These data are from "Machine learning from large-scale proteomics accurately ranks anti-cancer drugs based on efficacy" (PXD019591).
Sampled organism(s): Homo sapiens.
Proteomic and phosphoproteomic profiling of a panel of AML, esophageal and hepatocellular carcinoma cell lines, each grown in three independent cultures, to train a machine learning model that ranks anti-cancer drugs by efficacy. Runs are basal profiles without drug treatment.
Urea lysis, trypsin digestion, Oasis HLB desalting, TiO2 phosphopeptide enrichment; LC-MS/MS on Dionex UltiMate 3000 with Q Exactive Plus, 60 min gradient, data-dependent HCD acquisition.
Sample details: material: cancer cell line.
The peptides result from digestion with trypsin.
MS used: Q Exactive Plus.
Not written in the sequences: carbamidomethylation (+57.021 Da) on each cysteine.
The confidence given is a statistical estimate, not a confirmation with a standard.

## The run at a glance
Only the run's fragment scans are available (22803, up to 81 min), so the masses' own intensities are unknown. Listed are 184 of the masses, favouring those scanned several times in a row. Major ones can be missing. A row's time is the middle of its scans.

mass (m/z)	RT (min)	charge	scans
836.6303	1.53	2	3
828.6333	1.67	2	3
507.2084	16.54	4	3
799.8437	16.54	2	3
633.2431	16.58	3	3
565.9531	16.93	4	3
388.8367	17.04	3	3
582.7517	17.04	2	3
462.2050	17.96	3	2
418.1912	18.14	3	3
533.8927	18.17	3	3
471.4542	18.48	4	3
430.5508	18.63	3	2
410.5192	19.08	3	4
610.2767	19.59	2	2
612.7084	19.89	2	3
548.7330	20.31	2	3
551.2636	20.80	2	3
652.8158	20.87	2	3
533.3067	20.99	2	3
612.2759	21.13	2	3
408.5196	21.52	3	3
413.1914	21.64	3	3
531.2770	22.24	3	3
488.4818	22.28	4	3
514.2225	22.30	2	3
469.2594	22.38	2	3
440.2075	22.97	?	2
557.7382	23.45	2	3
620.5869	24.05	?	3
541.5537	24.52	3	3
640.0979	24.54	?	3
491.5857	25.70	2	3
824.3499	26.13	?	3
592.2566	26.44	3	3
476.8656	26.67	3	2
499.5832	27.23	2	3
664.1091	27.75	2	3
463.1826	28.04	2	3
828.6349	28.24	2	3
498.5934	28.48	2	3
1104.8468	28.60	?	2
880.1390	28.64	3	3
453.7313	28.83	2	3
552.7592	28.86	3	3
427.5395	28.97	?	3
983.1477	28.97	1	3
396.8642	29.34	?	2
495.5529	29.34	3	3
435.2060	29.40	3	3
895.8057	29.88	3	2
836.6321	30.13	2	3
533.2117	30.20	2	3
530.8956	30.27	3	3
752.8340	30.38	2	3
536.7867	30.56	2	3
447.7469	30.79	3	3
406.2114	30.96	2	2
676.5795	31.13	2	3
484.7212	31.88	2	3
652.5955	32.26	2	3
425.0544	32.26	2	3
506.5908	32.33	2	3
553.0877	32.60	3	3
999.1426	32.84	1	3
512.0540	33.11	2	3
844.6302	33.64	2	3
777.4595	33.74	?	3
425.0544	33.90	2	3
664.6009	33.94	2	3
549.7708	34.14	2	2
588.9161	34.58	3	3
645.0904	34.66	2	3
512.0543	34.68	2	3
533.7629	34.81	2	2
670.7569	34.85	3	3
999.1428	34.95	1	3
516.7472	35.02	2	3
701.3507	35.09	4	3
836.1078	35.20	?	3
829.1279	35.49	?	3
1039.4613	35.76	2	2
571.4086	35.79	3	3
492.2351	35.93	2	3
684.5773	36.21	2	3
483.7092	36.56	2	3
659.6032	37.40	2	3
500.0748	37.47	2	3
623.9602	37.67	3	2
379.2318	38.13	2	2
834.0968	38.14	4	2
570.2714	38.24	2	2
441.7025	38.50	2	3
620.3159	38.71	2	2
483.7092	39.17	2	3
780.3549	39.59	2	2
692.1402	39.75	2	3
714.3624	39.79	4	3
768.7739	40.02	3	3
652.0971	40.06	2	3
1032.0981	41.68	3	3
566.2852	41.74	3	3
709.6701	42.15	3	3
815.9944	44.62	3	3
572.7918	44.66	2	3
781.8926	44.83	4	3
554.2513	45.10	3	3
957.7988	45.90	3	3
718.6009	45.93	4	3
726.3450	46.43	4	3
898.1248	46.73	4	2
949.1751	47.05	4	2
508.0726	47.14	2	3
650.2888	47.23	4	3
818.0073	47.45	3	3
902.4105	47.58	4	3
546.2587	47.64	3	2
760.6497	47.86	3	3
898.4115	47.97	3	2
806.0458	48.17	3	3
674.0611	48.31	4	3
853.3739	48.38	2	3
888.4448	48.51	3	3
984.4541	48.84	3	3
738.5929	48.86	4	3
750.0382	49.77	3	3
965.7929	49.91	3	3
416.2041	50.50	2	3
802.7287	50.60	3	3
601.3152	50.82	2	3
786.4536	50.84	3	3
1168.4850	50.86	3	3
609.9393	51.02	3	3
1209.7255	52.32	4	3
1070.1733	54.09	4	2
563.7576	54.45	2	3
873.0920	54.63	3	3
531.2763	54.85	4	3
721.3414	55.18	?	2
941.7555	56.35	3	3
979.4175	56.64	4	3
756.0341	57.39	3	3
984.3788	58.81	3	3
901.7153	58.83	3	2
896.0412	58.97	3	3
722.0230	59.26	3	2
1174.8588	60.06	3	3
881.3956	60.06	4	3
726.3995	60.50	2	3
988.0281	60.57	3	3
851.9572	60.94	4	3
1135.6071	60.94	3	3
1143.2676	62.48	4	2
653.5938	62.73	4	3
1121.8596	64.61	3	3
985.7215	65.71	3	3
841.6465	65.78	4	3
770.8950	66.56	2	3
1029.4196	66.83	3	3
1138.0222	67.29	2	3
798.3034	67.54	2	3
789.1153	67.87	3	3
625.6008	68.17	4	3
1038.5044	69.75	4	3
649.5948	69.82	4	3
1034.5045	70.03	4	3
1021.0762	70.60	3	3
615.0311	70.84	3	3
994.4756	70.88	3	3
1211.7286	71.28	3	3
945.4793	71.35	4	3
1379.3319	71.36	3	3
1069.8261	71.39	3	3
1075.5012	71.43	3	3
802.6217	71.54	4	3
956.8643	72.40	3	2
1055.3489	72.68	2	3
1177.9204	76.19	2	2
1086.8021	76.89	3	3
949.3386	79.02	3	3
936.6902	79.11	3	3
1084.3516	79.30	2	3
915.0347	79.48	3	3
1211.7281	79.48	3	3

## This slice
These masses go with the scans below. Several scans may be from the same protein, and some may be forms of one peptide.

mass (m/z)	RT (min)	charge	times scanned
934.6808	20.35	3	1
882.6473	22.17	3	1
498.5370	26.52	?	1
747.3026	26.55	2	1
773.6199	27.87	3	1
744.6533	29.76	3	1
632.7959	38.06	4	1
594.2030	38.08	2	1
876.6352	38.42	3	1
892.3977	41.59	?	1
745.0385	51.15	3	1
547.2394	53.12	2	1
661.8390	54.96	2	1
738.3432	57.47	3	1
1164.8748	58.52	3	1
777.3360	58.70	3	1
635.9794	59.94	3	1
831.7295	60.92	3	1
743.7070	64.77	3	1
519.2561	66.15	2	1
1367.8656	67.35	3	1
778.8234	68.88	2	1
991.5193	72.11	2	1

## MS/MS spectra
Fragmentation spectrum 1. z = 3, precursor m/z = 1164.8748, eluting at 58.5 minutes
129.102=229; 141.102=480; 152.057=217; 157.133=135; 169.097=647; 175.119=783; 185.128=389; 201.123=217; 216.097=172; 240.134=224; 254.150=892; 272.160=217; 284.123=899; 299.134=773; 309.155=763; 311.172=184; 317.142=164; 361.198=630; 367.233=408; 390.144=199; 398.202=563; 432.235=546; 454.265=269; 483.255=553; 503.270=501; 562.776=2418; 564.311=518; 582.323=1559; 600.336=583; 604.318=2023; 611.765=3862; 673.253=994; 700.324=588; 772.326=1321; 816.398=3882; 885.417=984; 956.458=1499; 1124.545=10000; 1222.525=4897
Peptide: ALSQTVPSSGTNGVSLPADCTGAVPAAS(ph)PDTAAWR (90%)
From: Ran-binding protein 3 (RANBP3, Q9H6Z4)
Fragment matches: 141.10 = internal PA-CO, 157.13 = a_2, 169.10 = internal PA, 175.12 = y_1, 185.13 = b_2, 201.12 = internal LS, 216.10 = internal SQ, 240.13 = internal PAA, 254.15 = b_3-H2O, 272.16 = b_3, 284.12 = internal PAD, 299.13 = internal SQT-H2O, 317.14 = internal SQT, 361.20 = y_2, 390.14 = internal CTGA, 432.24 = y_3, 483.26 = b_5-H2O, 503.27 = y_4, 562.78 = y_11-H3PO4++, 582.32 = b_6-H2O, 600.34 = b_6, 604.32 = y_5, 611.77 = y_11++, 816.40 = y_7, 885.42 = y_8-H3PO4, 956.46 = y_9-H3PO4, 1124.55 = y_11-H3PO4, 1222.53 = y_11

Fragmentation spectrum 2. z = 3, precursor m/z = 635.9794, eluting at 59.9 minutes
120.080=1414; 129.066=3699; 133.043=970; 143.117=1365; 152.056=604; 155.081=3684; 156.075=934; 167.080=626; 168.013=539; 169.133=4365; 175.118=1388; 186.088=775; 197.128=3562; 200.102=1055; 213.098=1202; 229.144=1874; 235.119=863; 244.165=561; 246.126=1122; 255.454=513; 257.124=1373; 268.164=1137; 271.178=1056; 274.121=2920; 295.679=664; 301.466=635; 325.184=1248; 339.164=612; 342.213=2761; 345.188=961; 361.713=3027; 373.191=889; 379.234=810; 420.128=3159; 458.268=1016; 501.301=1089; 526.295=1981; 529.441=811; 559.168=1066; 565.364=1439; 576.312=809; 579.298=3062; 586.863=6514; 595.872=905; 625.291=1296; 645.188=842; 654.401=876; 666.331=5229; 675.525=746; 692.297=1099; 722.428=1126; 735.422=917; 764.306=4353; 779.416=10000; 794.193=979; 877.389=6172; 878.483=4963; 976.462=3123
Peptide: AGAGLSSLCLVLSTRPHS(ph) (98%)
From: Putative hydrolase DDAH2 (DDAH2, O95865)
Fragment matches: 129.07 = b_2, 133.04 = imm C(cam), 186.09 = internal GAG, 200.10 = b_3, 235.12 = internal PH, 246.13 = internal LC-CO, 257.12 = b_4, 274.12 = internal LC, 345.19 = internal STR, 373.19 = internal CLV, 420.13 = y_3, 458.27 = internal LSTR, 579.30 = y_5-H3PO4, 625.29 = y_10++, 666.33 = y_6-H3PO4, 764.31 = y_6, 779.42 = y_7-H3PO4, 877.39 = y_7, 878.48 = y_8-H3PO4, 976.46 = y_8

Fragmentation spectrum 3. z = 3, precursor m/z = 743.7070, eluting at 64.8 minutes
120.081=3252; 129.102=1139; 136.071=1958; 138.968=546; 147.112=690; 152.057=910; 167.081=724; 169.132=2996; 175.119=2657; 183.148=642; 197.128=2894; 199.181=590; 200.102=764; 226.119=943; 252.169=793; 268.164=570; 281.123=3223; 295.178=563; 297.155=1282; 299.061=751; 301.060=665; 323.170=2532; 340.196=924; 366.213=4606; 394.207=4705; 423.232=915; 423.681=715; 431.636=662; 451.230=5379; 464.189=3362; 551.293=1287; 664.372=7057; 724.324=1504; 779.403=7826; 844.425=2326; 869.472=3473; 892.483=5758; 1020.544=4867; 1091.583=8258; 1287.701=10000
Peptide: GGS(ph)PLPGPAQPVAQLDLQTFR (99%)
From: Cyclin-O (CCNO, P22674)
Fragment matches: 120.08 = imm F, 169.13 = internal PV-CO, 175.12 = y_1, 197.13 = internal PV, 200.10 = internal AQ, 226.12 = internal QP, 268.16 = internal LPG, 281.12 = b_4-H3PO4, 297.16 = internal PAQ, 323.17 = internal PGPA, 394.21 = b_5-H3PO4, 423.23 = y_3, 451.23 = internal PGPAQ, 551.29 = y_4, 664.37 = y_5, 779.40 = y_6, 844.43 = b_10-H3PO4, 869.47 = y_16++, 892.48 = y_7, 1020.54 = y_8, 1091.58 = y_9, 1287.70 = y_11

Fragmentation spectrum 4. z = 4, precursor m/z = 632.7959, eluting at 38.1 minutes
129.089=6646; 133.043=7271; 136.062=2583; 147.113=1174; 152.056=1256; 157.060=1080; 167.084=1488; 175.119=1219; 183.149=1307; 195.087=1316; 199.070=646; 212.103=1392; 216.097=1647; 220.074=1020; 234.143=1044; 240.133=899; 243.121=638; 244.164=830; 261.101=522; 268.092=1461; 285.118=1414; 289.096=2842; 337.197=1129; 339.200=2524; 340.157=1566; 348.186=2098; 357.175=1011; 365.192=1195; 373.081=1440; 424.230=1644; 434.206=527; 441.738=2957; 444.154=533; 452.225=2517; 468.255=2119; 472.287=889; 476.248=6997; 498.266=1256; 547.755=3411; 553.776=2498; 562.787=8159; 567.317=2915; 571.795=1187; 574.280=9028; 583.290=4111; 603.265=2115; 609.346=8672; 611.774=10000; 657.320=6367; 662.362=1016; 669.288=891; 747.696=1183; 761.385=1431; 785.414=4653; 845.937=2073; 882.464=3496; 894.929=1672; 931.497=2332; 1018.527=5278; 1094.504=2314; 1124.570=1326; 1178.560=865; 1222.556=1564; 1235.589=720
Peptide: AGCSGLGHPIQLDPNQKT(ph)PENSK (99%)
From: 2'-5'-oligoadenylate synthase 3 (OAS3, Q9Y6K5)
Fragment matches: 133.04 = imm C(cam), 147.11 = y_1, 234.14 = y_2, 261.10 = a_3, 289.10 = b_3, 339.20 = internal PIQ, 348.19 = y_3, 357.18 = internal QLD, 365.19 = internal GLGH, 468.26 = internal PNQK, 562.79 = y_10-H3PO4++, 574.28 = y_5, 603.27 = b_7, 611.77 = y_10++, 657.32 = y_6-H3PO4, 669.29 = y_11++, 785.41 = y_7-H3PO4, 845.94 = y_15-H3PO4++, 894.93 = y_15++, 1124.57 = y_10-H3PO4, 1222.56 = y_10

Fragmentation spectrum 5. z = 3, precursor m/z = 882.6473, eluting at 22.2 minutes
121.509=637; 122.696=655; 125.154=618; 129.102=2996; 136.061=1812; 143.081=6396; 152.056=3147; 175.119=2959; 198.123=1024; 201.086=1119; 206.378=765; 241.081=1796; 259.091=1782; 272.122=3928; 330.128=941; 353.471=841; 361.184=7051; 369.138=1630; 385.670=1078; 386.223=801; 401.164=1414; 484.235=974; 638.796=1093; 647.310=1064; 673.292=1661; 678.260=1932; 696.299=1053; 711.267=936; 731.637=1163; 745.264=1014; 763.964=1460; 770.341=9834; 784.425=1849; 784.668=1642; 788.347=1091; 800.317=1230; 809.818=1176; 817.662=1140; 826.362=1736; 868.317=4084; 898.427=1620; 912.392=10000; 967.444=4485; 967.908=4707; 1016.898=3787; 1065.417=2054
Peptide: AAEEQGDDQDS(ph)EKS(ph)KPAGS(ph)DGER (80%)
From: Heterogeneous nuclear ribonucleoprotein U-like protein 2 (HNRNPUL2, Q1KMD3), if the peptide is right
Fragment matches: 143.08 = b_2, 175.12 = y_1, 272.12 = b_3, 330.13 = internal AEE, 361.18 = y_3, 385.67 = y_8-H3PO4++, 401.16 = b_4, 673.29 = y_7-H3PO4, 770.34 = y_8-H3PO4, 868.32 = y_8, 898.43 = y_9-H3PO4, 1065.42 = y_10-H3PO4

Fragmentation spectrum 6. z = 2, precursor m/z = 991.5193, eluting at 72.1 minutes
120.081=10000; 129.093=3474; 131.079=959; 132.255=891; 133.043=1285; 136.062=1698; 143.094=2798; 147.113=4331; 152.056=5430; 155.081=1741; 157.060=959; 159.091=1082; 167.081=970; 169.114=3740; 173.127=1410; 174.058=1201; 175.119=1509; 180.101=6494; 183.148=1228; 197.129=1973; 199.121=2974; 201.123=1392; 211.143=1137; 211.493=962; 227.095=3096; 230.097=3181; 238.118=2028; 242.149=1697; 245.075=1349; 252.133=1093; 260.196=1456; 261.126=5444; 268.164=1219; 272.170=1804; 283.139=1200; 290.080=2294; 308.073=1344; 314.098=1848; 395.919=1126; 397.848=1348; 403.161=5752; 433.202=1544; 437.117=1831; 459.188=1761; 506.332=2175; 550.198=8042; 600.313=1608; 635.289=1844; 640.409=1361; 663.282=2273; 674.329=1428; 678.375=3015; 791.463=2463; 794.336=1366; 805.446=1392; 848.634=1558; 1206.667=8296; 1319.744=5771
Peptide: IM(ox)CEILSSLQIGDFLVK (98%)
From: Histidine--tRNA ligase, cytoplasmic (HARS1, P12081)
Fragment matches: 120.08 = imm F, 133.04 = imm C(cam), 147.11 = y_1, 197.13 = b_2-CH4SO, 261.13 = b_2, 403.16 = internal CEI, 437.12 = internal M(ox)CE, 506.33 = y_4, 550.20 = b_4, 635.29 = a_5, 663.28 = b_5, 678.38 = y_6, 791.46 = y_7, 1206.67 = y_11, 1319.74 = y_12

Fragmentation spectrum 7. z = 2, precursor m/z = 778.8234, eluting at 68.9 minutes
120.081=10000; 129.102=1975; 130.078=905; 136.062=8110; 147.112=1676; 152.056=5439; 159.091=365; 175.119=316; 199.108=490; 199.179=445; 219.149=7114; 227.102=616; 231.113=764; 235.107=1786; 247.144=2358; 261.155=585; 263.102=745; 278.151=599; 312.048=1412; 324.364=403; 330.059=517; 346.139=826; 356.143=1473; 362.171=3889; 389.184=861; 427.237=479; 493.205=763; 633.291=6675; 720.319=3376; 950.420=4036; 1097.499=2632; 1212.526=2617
Peptide: VFDFT(ph)FSPEEMK (80%); alternatively VFDFTFS(ph)PEEMK (20%)
From: Aldo-keto reductase family 1 member A1 (AKR1A1, P14550)
Fragment matches, taking the likeliest candidate: 120.08 = imm F, 129.10 = y_1-H2O, 147.11 = y_1, 199.11 = internal PE-CO, 219.15 = a_2, 227.10 = internal PE, 235.11 = internal FS, 247.14 = b_2, 263.10 = internal FD, 278.15 = y_2, 356.14 = internal PEE, 362.17 = b_3, 389.18 = y_3-H2O, 633.29 = y_5, 720.32 = y_6, 950.42 = y_8-H3PO4, 1097.50 = y_9-H3PO4, 1212.53 = y_10-H3PO4

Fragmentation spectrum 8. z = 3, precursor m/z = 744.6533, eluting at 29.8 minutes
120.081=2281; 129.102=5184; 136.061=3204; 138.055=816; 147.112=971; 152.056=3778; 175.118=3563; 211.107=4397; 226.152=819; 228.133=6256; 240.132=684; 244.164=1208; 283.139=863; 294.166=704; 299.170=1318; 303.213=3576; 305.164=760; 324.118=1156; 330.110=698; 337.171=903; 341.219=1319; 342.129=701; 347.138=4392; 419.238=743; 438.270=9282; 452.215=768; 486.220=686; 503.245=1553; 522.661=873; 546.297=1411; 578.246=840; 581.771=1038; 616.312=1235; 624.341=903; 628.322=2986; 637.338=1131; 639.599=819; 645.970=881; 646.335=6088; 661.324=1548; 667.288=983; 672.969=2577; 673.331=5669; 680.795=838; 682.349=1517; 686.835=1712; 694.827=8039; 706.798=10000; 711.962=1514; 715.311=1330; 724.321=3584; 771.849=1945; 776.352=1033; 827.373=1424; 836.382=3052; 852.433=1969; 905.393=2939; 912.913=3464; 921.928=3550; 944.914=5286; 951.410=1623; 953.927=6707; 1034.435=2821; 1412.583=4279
Peptide: VQAM(ox)QISS(ph)EKEEDDNEKR (75%); alternatively VQAM(ox)QIS(ph)SEKEEDDNEKR (25%)
From: Protein CDV3 homolog (CDV3, Q9UKY7)
Fragment matches, taking the likeliest candidate: 175.12 = y_1, 211.11 = b_2-NH3, 228.13 = b_2, 299.17 = b_3, 303.21 = y_2, 347.14 = internal QAM(ox), 546.30 = y_4, 581.77 = y_9++, 661.32 = y_5, 680.80 = y_11-H3PO4++, 724.32 = y_12-H3PO4++, 776.35 = y_6, 905.39 = y_7, 953.93 = y_16-H3PO4++, 1034.44 = y_8

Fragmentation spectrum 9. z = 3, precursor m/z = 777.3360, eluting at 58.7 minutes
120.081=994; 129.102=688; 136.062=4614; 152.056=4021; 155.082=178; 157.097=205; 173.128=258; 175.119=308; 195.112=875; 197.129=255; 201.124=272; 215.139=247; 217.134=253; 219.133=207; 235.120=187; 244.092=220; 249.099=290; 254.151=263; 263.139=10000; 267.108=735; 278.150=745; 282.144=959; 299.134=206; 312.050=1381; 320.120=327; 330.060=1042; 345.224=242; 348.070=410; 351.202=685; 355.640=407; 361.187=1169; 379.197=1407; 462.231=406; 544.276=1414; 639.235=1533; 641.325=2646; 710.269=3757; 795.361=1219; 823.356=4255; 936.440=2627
Peptide: HEDEQALLDQNSQT(ph)PPPSPF (60%); alternatively HEDEQALLDQNS(ph)QTPPPSPF (30%)
From: E3 ubiquitin-protein ligase MYCBP2 (MYCBP2, O75592)
Fragment matches, taking the likeliest candidate: 120.08 = imm F, 195.11 = internal PP, 244.09 = internal DQ, 249.10 = b_2-H2O, 263.14 = y_2, 267.11 = b_2, 282.14 = internal PPS, 320.12 = b_5++, 355.64 = b_6++, 379.20 = internal PPPS, 544.28 = y_5, 639.24 = b_5, 641.33 = y_6, 710.27 = b_6, 795.36 = a_7, 823.36 = b_7, 936.44 = b_8

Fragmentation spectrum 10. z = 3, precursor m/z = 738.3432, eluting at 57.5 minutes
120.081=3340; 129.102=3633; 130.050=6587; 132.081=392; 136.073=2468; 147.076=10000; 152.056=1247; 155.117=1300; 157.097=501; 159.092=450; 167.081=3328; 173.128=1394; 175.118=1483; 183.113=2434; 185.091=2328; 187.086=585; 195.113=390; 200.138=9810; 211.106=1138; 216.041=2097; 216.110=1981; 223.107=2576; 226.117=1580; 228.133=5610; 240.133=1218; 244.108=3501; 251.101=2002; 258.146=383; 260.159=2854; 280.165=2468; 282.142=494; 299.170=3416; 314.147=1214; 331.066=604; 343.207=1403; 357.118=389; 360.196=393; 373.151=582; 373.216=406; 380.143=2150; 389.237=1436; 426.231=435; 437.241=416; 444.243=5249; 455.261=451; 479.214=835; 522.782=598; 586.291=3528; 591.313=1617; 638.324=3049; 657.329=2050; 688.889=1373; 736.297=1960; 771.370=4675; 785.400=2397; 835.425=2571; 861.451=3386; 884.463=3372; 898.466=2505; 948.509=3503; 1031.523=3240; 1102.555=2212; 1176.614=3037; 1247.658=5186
Peptide: KTPQGPPEIYS(ph)DTQFPSLQ (50%); alternatively KTPQGPPEIY(ph)SDTQFPSLQ (25%); alternatively KTPQGPPEIYSDT(ph)QFPSLQ (10%)
From: Protein CDV3 homolog (CDV3, Q9UKY7)
Fragment matches, taking the likeliest candidate: 120.08 = imm F, 130.05 = y_1-NH3, 136.07 = imm Y, 147.08 = y_1, 228.13 = b_4++, 260.16 = y_2, 426.23 = y_4-H2O, 437.24 = internal PPEI, 444.24 = y_4, 455.26 = b_4, 591.31 = y_5, 835.43 = b_8, 948.51 = b_9

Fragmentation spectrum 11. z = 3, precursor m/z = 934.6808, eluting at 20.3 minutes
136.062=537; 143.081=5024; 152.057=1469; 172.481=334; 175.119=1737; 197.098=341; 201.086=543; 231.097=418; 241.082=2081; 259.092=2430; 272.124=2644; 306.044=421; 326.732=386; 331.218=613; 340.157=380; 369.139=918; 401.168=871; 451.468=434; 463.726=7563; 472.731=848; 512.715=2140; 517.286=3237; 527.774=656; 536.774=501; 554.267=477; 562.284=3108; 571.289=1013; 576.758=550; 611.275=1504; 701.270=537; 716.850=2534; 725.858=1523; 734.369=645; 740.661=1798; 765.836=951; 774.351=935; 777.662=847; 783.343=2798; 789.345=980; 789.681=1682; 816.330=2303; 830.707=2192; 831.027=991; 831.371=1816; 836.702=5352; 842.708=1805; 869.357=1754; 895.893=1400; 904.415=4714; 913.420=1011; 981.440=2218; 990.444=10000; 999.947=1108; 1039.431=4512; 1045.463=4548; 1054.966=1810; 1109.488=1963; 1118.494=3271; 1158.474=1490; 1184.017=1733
Peptide: AAEEQGDDQDS(ph)EKS(ph)KPAGS(ph)DGERR (60%)
From: Heterogeneous nuclear ribonucleoprotein U-like protein 2 (HNRNPUL2, Q1KMD3), if the peptide is right
Fragment matches: 143.08 = b_2, 175.12 = y_1, 272.12 = b_3, 331.22 = y_2, 401.17 = b_4, 463.73 = y_9-H3PO4++, 512.72 = y_9++, 517.29 = y_4, 527.77 = y_10-H3PO4++, 576.76 = y_10++, 611.28 = y_11-H3PO4++, 701.27 = b_7

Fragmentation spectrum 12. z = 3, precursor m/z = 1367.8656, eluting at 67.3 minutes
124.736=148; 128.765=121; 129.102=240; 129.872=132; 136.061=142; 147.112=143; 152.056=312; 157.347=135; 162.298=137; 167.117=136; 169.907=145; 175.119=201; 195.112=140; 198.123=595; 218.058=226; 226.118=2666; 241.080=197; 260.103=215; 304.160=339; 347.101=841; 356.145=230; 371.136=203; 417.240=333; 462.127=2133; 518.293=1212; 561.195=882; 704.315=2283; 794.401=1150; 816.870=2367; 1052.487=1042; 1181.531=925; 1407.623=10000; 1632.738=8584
Peptide: EDEEMKT(ph)DS(ph)DDLLEVCGEDVPQPEEEEFETIER (90%)
From: Chromodomain-helicase-DNA-binding protein 1 (CHD1, O14646)
Fragment matches: 175.12 = y_1, 198.12 = internal PQ-CO, 218.06 = internal CG, 226.12 = internal PQ, 260.10 = internal VC, 304.16 = y_2, 347.10 = internal CGE, 356.15 = internal PEE, 417.24 = y_3, 462.13 = internal CGED, 518.29 = y_4, 704.32 = y_11++, 794.40 = y_6, 816.87 = y_13++, 1052.49 = y_8, 1181.53 = y_9, 1407.62 = y_11, 1632.74 = y_13

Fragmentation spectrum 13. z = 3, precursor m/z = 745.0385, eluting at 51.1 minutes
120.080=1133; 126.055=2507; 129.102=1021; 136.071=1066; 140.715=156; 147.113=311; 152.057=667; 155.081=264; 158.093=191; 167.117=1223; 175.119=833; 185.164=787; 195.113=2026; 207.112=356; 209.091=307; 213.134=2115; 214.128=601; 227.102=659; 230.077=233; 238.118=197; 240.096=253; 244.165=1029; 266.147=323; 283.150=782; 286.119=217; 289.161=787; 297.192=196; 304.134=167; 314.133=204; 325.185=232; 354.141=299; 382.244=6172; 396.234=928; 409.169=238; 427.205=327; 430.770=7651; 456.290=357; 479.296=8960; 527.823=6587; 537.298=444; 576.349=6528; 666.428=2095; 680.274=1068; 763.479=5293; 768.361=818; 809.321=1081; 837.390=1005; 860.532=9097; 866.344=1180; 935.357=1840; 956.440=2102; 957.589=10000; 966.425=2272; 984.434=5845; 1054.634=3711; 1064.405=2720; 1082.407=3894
Peptide: RGS(ph)LGEEGSEPPPPPPLPLAR (99%)
From: Nuclear factor of activated T-cells, cytoplasmic 4 (NFATC4, Q14934)
Fragment matches: 158.09 = y_1-NH3, 167.12 = internal PP-CO, 175.12 = y_1, 195.11 = internal PP, 209.09 = internal EP-H2O, 214.13 = b_2, 227.10 = internal EP, 283.15 = b_3-H3PO4, 314.13 = internal SEP, 382.24 = y_7++, 396.23 = b_4-H3PO4, 430.77 = y_8++, 456.29 = y_4, 479.30 = y_9++, 527.82 = y_10++, 576.35 = y_11++, 666.43 = y_6, 680.27 = b_6, 763.48 = y_7, 768.36 = b_8-H3PO4, 809.32 = b_7, 860.53 = y_8, 866.34 = b_8, 935.36 = b_9-H2O, 957.59 = y_9, 984.43 = b_10-H3PO4, 1054.63 = y_10, 1064.41 = b_10-H2O, 1082.41 = b_10

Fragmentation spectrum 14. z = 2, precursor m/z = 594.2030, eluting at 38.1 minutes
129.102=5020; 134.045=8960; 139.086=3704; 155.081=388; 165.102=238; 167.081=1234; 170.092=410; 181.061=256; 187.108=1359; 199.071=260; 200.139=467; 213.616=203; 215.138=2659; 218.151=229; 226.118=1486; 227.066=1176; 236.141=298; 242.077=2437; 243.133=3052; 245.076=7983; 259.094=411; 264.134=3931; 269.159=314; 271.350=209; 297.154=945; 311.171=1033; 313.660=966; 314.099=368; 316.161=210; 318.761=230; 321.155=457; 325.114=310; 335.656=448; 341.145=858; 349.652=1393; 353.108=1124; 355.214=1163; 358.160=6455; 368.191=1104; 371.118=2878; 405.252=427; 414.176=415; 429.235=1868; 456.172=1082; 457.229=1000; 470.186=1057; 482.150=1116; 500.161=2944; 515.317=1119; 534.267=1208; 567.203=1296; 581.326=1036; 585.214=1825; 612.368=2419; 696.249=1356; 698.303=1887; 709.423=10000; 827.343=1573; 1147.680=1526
Peptide: IEDVGS(ph)DEED (99%)
From: Heat shock protein HSP 90-beta (HSP90AB1, P08238) (or a close relative)
Fragment matches: 134.05 = y_1, 215.14 = a_2, 243.13 = b_2, 245.08 = y_2-H2O, 358.16 = b_3, 429.24 = a_4, 457.23 = b_4, 698.30 = b_7-H3PO4, 827.34 = b_8-H3PO4

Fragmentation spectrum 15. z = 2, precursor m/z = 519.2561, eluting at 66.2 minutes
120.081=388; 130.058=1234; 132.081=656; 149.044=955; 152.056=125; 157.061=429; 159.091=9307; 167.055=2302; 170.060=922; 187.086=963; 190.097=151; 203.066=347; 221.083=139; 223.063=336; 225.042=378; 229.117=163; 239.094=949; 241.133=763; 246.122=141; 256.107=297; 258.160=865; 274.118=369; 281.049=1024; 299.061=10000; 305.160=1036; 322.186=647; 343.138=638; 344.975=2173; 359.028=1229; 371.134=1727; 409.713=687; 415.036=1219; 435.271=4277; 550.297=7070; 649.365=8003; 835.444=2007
Peptide: unassigned

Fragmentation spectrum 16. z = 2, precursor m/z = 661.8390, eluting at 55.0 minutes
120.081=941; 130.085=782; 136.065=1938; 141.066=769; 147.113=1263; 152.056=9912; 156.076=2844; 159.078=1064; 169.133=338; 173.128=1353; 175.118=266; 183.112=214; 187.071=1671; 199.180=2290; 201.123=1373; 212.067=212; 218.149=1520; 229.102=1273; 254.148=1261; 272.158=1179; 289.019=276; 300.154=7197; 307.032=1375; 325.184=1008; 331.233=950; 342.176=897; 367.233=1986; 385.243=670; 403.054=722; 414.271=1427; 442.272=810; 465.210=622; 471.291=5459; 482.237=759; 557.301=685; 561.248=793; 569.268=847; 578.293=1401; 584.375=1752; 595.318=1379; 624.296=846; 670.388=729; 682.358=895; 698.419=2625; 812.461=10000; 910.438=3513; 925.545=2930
Peptide: ADLINNLGT(ph)IAK (99%)
From: Heat shock protein HSP 90-beta (HSP90AB1, P08238) (or a close relative)
Fragment matches: 130.09 = y_1-NH3, 147.11 = y_1, 159.08 = a_2, 187.07 = b_2, 201.12 = y_2-NH3, 218.15 = y_2, 272.16 = a_3, 300.15 = b_3, 331.23 = y_3, 342.18 = internal INN, 414.27 = y_4-H3PO4, 465.21 = internal LGT(ph)I, 471.29 = y_5-H3PO4, 569.27 = y_5, 584.38 = y_6-H3PO4, 624.30 = b_6-NH3, 682.36 = y_6, 698.42 = y_7-H3PO4, 812.46 = y_8-H3PO4, 910.44 = y_8, 925.55 = y_9-H3PO4

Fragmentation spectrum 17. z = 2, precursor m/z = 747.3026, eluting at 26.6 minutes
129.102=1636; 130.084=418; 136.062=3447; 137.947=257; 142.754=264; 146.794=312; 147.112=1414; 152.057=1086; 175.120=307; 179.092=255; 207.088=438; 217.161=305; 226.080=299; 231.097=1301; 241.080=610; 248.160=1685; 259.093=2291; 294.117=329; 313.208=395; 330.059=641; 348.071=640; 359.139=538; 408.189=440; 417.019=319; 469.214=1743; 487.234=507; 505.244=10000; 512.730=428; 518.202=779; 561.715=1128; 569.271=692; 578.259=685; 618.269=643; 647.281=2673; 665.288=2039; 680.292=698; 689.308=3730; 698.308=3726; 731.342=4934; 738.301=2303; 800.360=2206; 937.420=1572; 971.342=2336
Peptide: EELSHS(ph)PEPCTK (99%)
From: Lysine-specific demethylase 5C (KDM5C, P41229)
Fragment matches: 129.10 = y_1-H2O, 130.08 = y_1-NH3, 147.11 = y_1, 231.10 = a_2, 241.08 = b_2-H2O, 248.16 = y_2, 259.09 = b_2, 359.14 = internal PCT, 408.19 = y_3, 469.21 = y_8-H3PO4++, 487.23 = y_4-H2O, 505.24 = y_4, 512.73 = y_9-H3PO4++, 518.20 = y_8++, 561.72 = y_9++, 569.27 = y_10-H3PO4++, 578.26 = b_5-H2O, 618.27 = y_10++, 665.29 = b_6-H3PO4, 698.31 = p-H3PO4++, 731.34 = y_6, 738.30 = p-H2O++, 800.36 = y_7-H3PO4, 937.42 = y_8-H3PO4, 971.34 = b_8-H2O

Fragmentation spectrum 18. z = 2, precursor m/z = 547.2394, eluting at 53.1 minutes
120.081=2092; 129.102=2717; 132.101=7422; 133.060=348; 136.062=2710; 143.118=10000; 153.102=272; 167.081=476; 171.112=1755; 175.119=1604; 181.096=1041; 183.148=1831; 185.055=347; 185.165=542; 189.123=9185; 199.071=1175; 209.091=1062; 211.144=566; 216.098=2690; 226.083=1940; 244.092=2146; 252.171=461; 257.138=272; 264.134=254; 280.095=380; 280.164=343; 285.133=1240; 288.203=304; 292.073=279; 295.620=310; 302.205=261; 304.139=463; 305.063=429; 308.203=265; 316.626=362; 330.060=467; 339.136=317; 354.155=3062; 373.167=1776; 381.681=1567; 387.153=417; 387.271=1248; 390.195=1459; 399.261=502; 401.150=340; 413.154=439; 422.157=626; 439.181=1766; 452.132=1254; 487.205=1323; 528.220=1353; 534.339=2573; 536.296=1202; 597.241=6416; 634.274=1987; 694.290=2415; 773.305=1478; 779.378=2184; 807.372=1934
Peptide: NEFHS(ph)PIGL (99%)
From: Myocyte-specific enhancer factor 2C (MEF2C, Q06413)
Fragment matches: 120.08 = imm F, 132.10 = y_1, 171.11 = y_2-H2O, 183.15 = internal PI-CO, 189.12 = y_2, 211.14 = internal PI, 216.10 = a_2, 226.08 = b_2-H2O, 244.09 = b_2, 257.14 = internal FH-CO, 285.13 = internal FH, 302.21 = y_3, 305.06 = internal HS(ph), 399.26 = y_4, 452.13 = internal FHS(ph), 528.22 = b_4, 597.24 = b_5-H3PO4, 694.29 = b_6-H3PO4, 807.37 = b_7-H3PO4

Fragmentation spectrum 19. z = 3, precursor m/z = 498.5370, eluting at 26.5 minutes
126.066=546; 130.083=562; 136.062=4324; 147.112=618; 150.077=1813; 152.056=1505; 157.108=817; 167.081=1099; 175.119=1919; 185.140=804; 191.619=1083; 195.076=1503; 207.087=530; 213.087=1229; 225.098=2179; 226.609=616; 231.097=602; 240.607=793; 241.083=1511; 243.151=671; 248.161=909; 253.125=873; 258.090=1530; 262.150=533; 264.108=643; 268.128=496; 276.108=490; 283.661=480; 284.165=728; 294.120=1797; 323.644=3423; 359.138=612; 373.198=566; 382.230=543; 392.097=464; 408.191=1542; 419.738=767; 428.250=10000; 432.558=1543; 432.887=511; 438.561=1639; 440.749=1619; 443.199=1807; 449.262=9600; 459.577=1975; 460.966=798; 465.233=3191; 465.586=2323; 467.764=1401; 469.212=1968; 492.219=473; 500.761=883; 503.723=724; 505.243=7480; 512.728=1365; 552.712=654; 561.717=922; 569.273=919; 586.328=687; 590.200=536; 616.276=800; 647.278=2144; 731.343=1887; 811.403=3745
The same neutral mass as scan 17, at another charge and at about the same time. The peaks in common include scan 17's y_1, y_2, y_3, y_4, y_6 and y_9++.
Peptide: EELSHS(ph)PEPCTK (95%)
From: Lysine-specific demethylase 5C (KDM5C, P41229)
Fragment matches: 147.11 = y_1, 231.10 = a_2, 241.08 = b_2-H2O, 248.16 = y_2, 253.13 = y_4++, 359.14 = internal PCT, 392.10 = internal SHS(ph), 408.19 = y_3, 469.21 = y_8-H3PO4++, 505.24 = y_4, 512.73 = y_9-H3PO4++, 552.71 = y_9-H2O++, 561.72 = y_9++, 569.27 = y_10-H3PO4++, 616.28 = y_5-H2O, 731.34 = y_6

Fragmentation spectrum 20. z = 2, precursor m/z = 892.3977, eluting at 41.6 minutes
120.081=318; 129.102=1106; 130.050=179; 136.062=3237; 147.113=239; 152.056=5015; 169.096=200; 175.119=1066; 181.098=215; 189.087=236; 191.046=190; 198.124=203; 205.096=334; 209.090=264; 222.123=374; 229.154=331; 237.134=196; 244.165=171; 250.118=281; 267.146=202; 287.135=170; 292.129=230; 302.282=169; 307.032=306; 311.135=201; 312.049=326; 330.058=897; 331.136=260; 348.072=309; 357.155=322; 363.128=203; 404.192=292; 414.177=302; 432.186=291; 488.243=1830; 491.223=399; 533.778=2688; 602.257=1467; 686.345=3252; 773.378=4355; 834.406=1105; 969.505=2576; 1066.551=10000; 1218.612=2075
Peptide: FGST(ph)GSTPPVSPTPSER (35%); alternatively FGSTGS(ph)TPPVSPTPSER (30%); alternatively FGSTGST(ph)PPVSPTPSER (30%)
From: Myocardin-related transcription factor A (MRTFA, Q969V6)
Fragment matches, taking the likeliest candidate: 120.08 = imm F, 175.12 = y_1, 189.09 = internal ST, 205.10 = b_2, 287.14 = y_2-NH3, 292.13 = b_3, 432.19 = b_5-H3PO4, 488.24 = y_4, 533.78 = y_10++, 686.35 = y_6, 773.38 = y_7, 969.51 = y_9, 1066.55 = y_10

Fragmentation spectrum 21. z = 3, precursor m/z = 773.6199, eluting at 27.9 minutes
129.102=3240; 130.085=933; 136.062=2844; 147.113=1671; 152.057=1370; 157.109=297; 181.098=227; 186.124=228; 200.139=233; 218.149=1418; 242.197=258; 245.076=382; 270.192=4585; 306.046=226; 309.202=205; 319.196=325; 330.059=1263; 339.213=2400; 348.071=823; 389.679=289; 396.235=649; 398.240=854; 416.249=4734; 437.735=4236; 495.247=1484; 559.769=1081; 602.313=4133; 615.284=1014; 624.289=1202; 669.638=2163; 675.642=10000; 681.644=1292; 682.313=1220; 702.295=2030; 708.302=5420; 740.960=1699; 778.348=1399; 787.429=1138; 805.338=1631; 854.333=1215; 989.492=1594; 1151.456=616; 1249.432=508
Peptide: RLS(ph)GS(ph)S(ph)EDEEDSGKGEPTAK (98%)
From: HIRA-interacting protein 3 (HIRIP3, Q9BW71)
Fragment matches: 129.10 = y_1-H2O, 130.09 = y_1-NH3, 147.11 = y_1, 186.12 = internal GK, 200.14 = y_2-H2O, 218.15 = y_2, 242.20 = a_2, 245.08 = internal ED, 270.19 = b_2, 319.20 = y_3, 339.21 = b_3-H3PO4, 396.24 = b_4-H3PO4, 398.24 = y_4-H2O, 416.25 = y_4, 437.74 = y_9++, 495.25 = y_10++, 559.77 = y_11++, 602.31 = y_6, 615.28 = y_12-H2O++, 624.29 = y_12++, 740.96 = p-H3PO4+++, 787.43 = y_8, 989.49 = y_10

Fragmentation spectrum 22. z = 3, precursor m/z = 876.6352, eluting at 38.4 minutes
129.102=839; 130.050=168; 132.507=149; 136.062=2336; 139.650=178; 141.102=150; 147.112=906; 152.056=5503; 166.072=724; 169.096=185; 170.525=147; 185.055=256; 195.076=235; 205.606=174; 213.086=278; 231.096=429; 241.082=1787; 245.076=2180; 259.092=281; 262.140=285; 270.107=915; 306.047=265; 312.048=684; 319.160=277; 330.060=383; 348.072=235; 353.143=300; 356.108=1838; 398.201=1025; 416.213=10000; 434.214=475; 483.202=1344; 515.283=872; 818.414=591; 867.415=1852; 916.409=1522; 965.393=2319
Peptide: EEDEPEERS(ph)GDET(ph)PGS(ph)EVPGDK (70%)
From: Heterogeneous nuclear ribonucleoprotein U-like protein 2 (HNRNPUL2, Q1KMD3), if the peptide is right
Fragment matches: 129.10 = y_1-H2O, 147.11 = y_1, 231.10 = a_2, 241.08 = b_2-H2O, 245.08 = internal ED, 259.09 = b_2, 262.14 = y_2, 270.11 = internal PGD, 319.16 = y_3, 356.11 = b_3-H2O, 398.20 = y_4-H2O, 416.21 = y_4, 434.21 = y_9-H3PO4++, 483.20 = y_9++, 515.28 = y_5, 867.42 = y_9-H3PO4, 965.39 = y_9

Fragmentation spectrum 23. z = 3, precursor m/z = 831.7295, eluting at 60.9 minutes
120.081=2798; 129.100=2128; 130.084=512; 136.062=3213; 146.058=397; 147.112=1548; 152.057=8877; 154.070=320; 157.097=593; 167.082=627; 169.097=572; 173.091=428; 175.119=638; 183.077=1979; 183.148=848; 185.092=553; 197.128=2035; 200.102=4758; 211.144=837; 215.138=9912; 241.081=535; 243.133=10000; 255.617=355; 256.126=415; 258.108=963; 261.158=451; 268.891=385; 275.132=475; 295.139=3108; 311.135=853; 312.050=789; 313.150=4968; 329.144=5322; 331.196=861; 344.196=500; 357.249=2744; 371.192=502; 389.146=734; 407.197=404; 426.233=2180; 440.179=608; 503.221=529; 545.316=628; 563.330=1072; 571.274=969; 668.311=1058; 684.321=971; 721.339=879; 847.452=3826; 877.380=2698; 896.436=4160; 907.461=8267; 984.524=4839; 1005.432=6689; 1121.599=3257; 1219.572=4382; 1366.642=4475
Peptide: LEAQEMPSQLFTLGASEHS(ph)PLK (85%)
From: Nectin-2 (NECTIN2, Q92692)
Fragment matches: 120.08 = imm F, 129.10 = y_1-H2O, 130.08 = y_1-NH3, 147.11 = y_1, 157.10 = internal PS-CO, 167.08 = internal PS-H2O, 183.15 = internal PL-CO, 185.09 = internal PS, 200.10 = internal AQ, 211.14 = internal PL, 215.14 = a_2, 243.13 = b_2, 258.11 = internal QE, 261.16 = internal LF, 295.14 = internal PSQ-H2O, 311.14 = internal EAQ-H2O, 313.15 = internal PSQ, 329.14 = internal EAQ, 357.25 = y_3, 389.15 = internal QEM, 426.23 = internal PSQL, 503.22 = y_9++, 563.33 = y_5-H3PO4, 571.27 = b_5, 847.45 = y_16-H3PO4++, 877.38 = y_7, 896.44 = y_16++, 907.46 = y_9-H3PO4, 1005.43 = y_9, 1121.60 = y_11-H3PO4, 1219.57 = y_11, 1366.64 = y_12

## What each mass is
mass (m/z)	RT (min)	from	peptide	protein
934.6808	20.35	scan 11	AAEEQGDDQDS(ph)EKS(ph)KPAGS(ph)DGERR (uncertain)	HNRNPUL2, if the peptide is right
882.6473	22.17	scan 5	AAEEQGDDQDS(ph)EKS(ph)KPAGS(ph)DGER (uncertain)	HNRNPUL2, if the peptide is right
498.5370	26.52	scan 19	EELSHS(ph)PEPCTK	KDM5C
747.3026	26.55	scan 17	EELSHS(ph)PEPCTK	KDM5C
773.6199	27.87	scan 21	RLS(ph)GS(ph)S(ph)EDEEDSGKGEPTAK	HIRIP3
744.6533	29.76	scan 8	VQAM(ox)QISS(ph)EKEEDDNEKR (site uncertain)	CDV3
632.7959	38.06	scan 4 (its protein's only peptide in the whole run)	AGCSGLGHPIQLDPNQKT(ph)PENSK	OAS3 (rests on one peptide)
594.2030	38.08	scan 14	IEDVGS(ph)DEED	HSP90AB1 (or a close relative)
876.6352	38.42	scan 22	EEDEPEERS(ph)GDET(ph)PGS(ph)EVPGDK (uncertain)	HNRNPUL2, if the peptide is right
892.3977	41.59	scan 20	FGST(ph)GSTPPVSPTPSER (site uncertain)	MRTFA
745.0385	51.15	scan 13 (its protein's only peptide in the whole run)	RGS(ph)LGEEGSEPPPPPPLPLAR	NFATC4 (rests on one peptide)
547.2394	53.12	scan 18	NEFHS(ph)PIGL	MEF2C
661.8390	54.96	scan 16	ADLINNLGT(ph)IAK	HSP90AB1 (or a close relative)
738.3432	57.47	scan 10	KTPQGPPEIYS(ph)DTQFPSLQ (site uncertain)	CDV3
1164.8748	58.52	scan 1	ALSQTVPSSGTNGVSLPADCTGAVPAAS(ph)PDTAAWR	RANBP3
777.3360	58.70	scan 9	HEDEQALLDQNSQT(ph)PPPSPF (site uncertain)	MYCBP2
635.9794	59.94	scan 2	AGAGLSSLCLVLSTRPHS(ph)	DDAH2
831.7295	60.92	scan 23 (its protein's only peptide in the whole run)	LEAQEMPSQLFTLGASEHS(ph)PLK	NECTIN2 (rests on one peptide)
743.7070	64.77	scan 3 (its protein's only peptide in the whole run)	GGS(ph)PLPGPAQPVAQLDLQTFR	CCNO (rests on one peptide)
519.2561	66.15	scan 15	no label	-
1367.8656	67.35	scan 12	EDEEMKT(ph)DS(ph)DDLLEVCGEDVPQPEEEEFETIER	CHD1
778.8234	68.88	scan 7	VFDFT(ph)FSPEEMK (site uncertain)	AKR1A1
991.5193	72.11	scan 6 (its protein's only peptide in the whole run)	IM(ox)CEILSSLQIGDFLVK	HARS1 (rests on one peptide)

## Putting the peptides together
- Scans 8 and 10: 2 peptides of Protein CDV3 homolog (CDV3, Q9UKY7). These scans cover residues 100-117 and 181-199 of its 258 residues.
- Scans 14 and 16: 2 peptides of Heat shock protein HSP 90-beta (HSP90AB1, P08238). These scans cover residues 96-107 and 250-259 of its 724 residues. Each could also come from a close relative.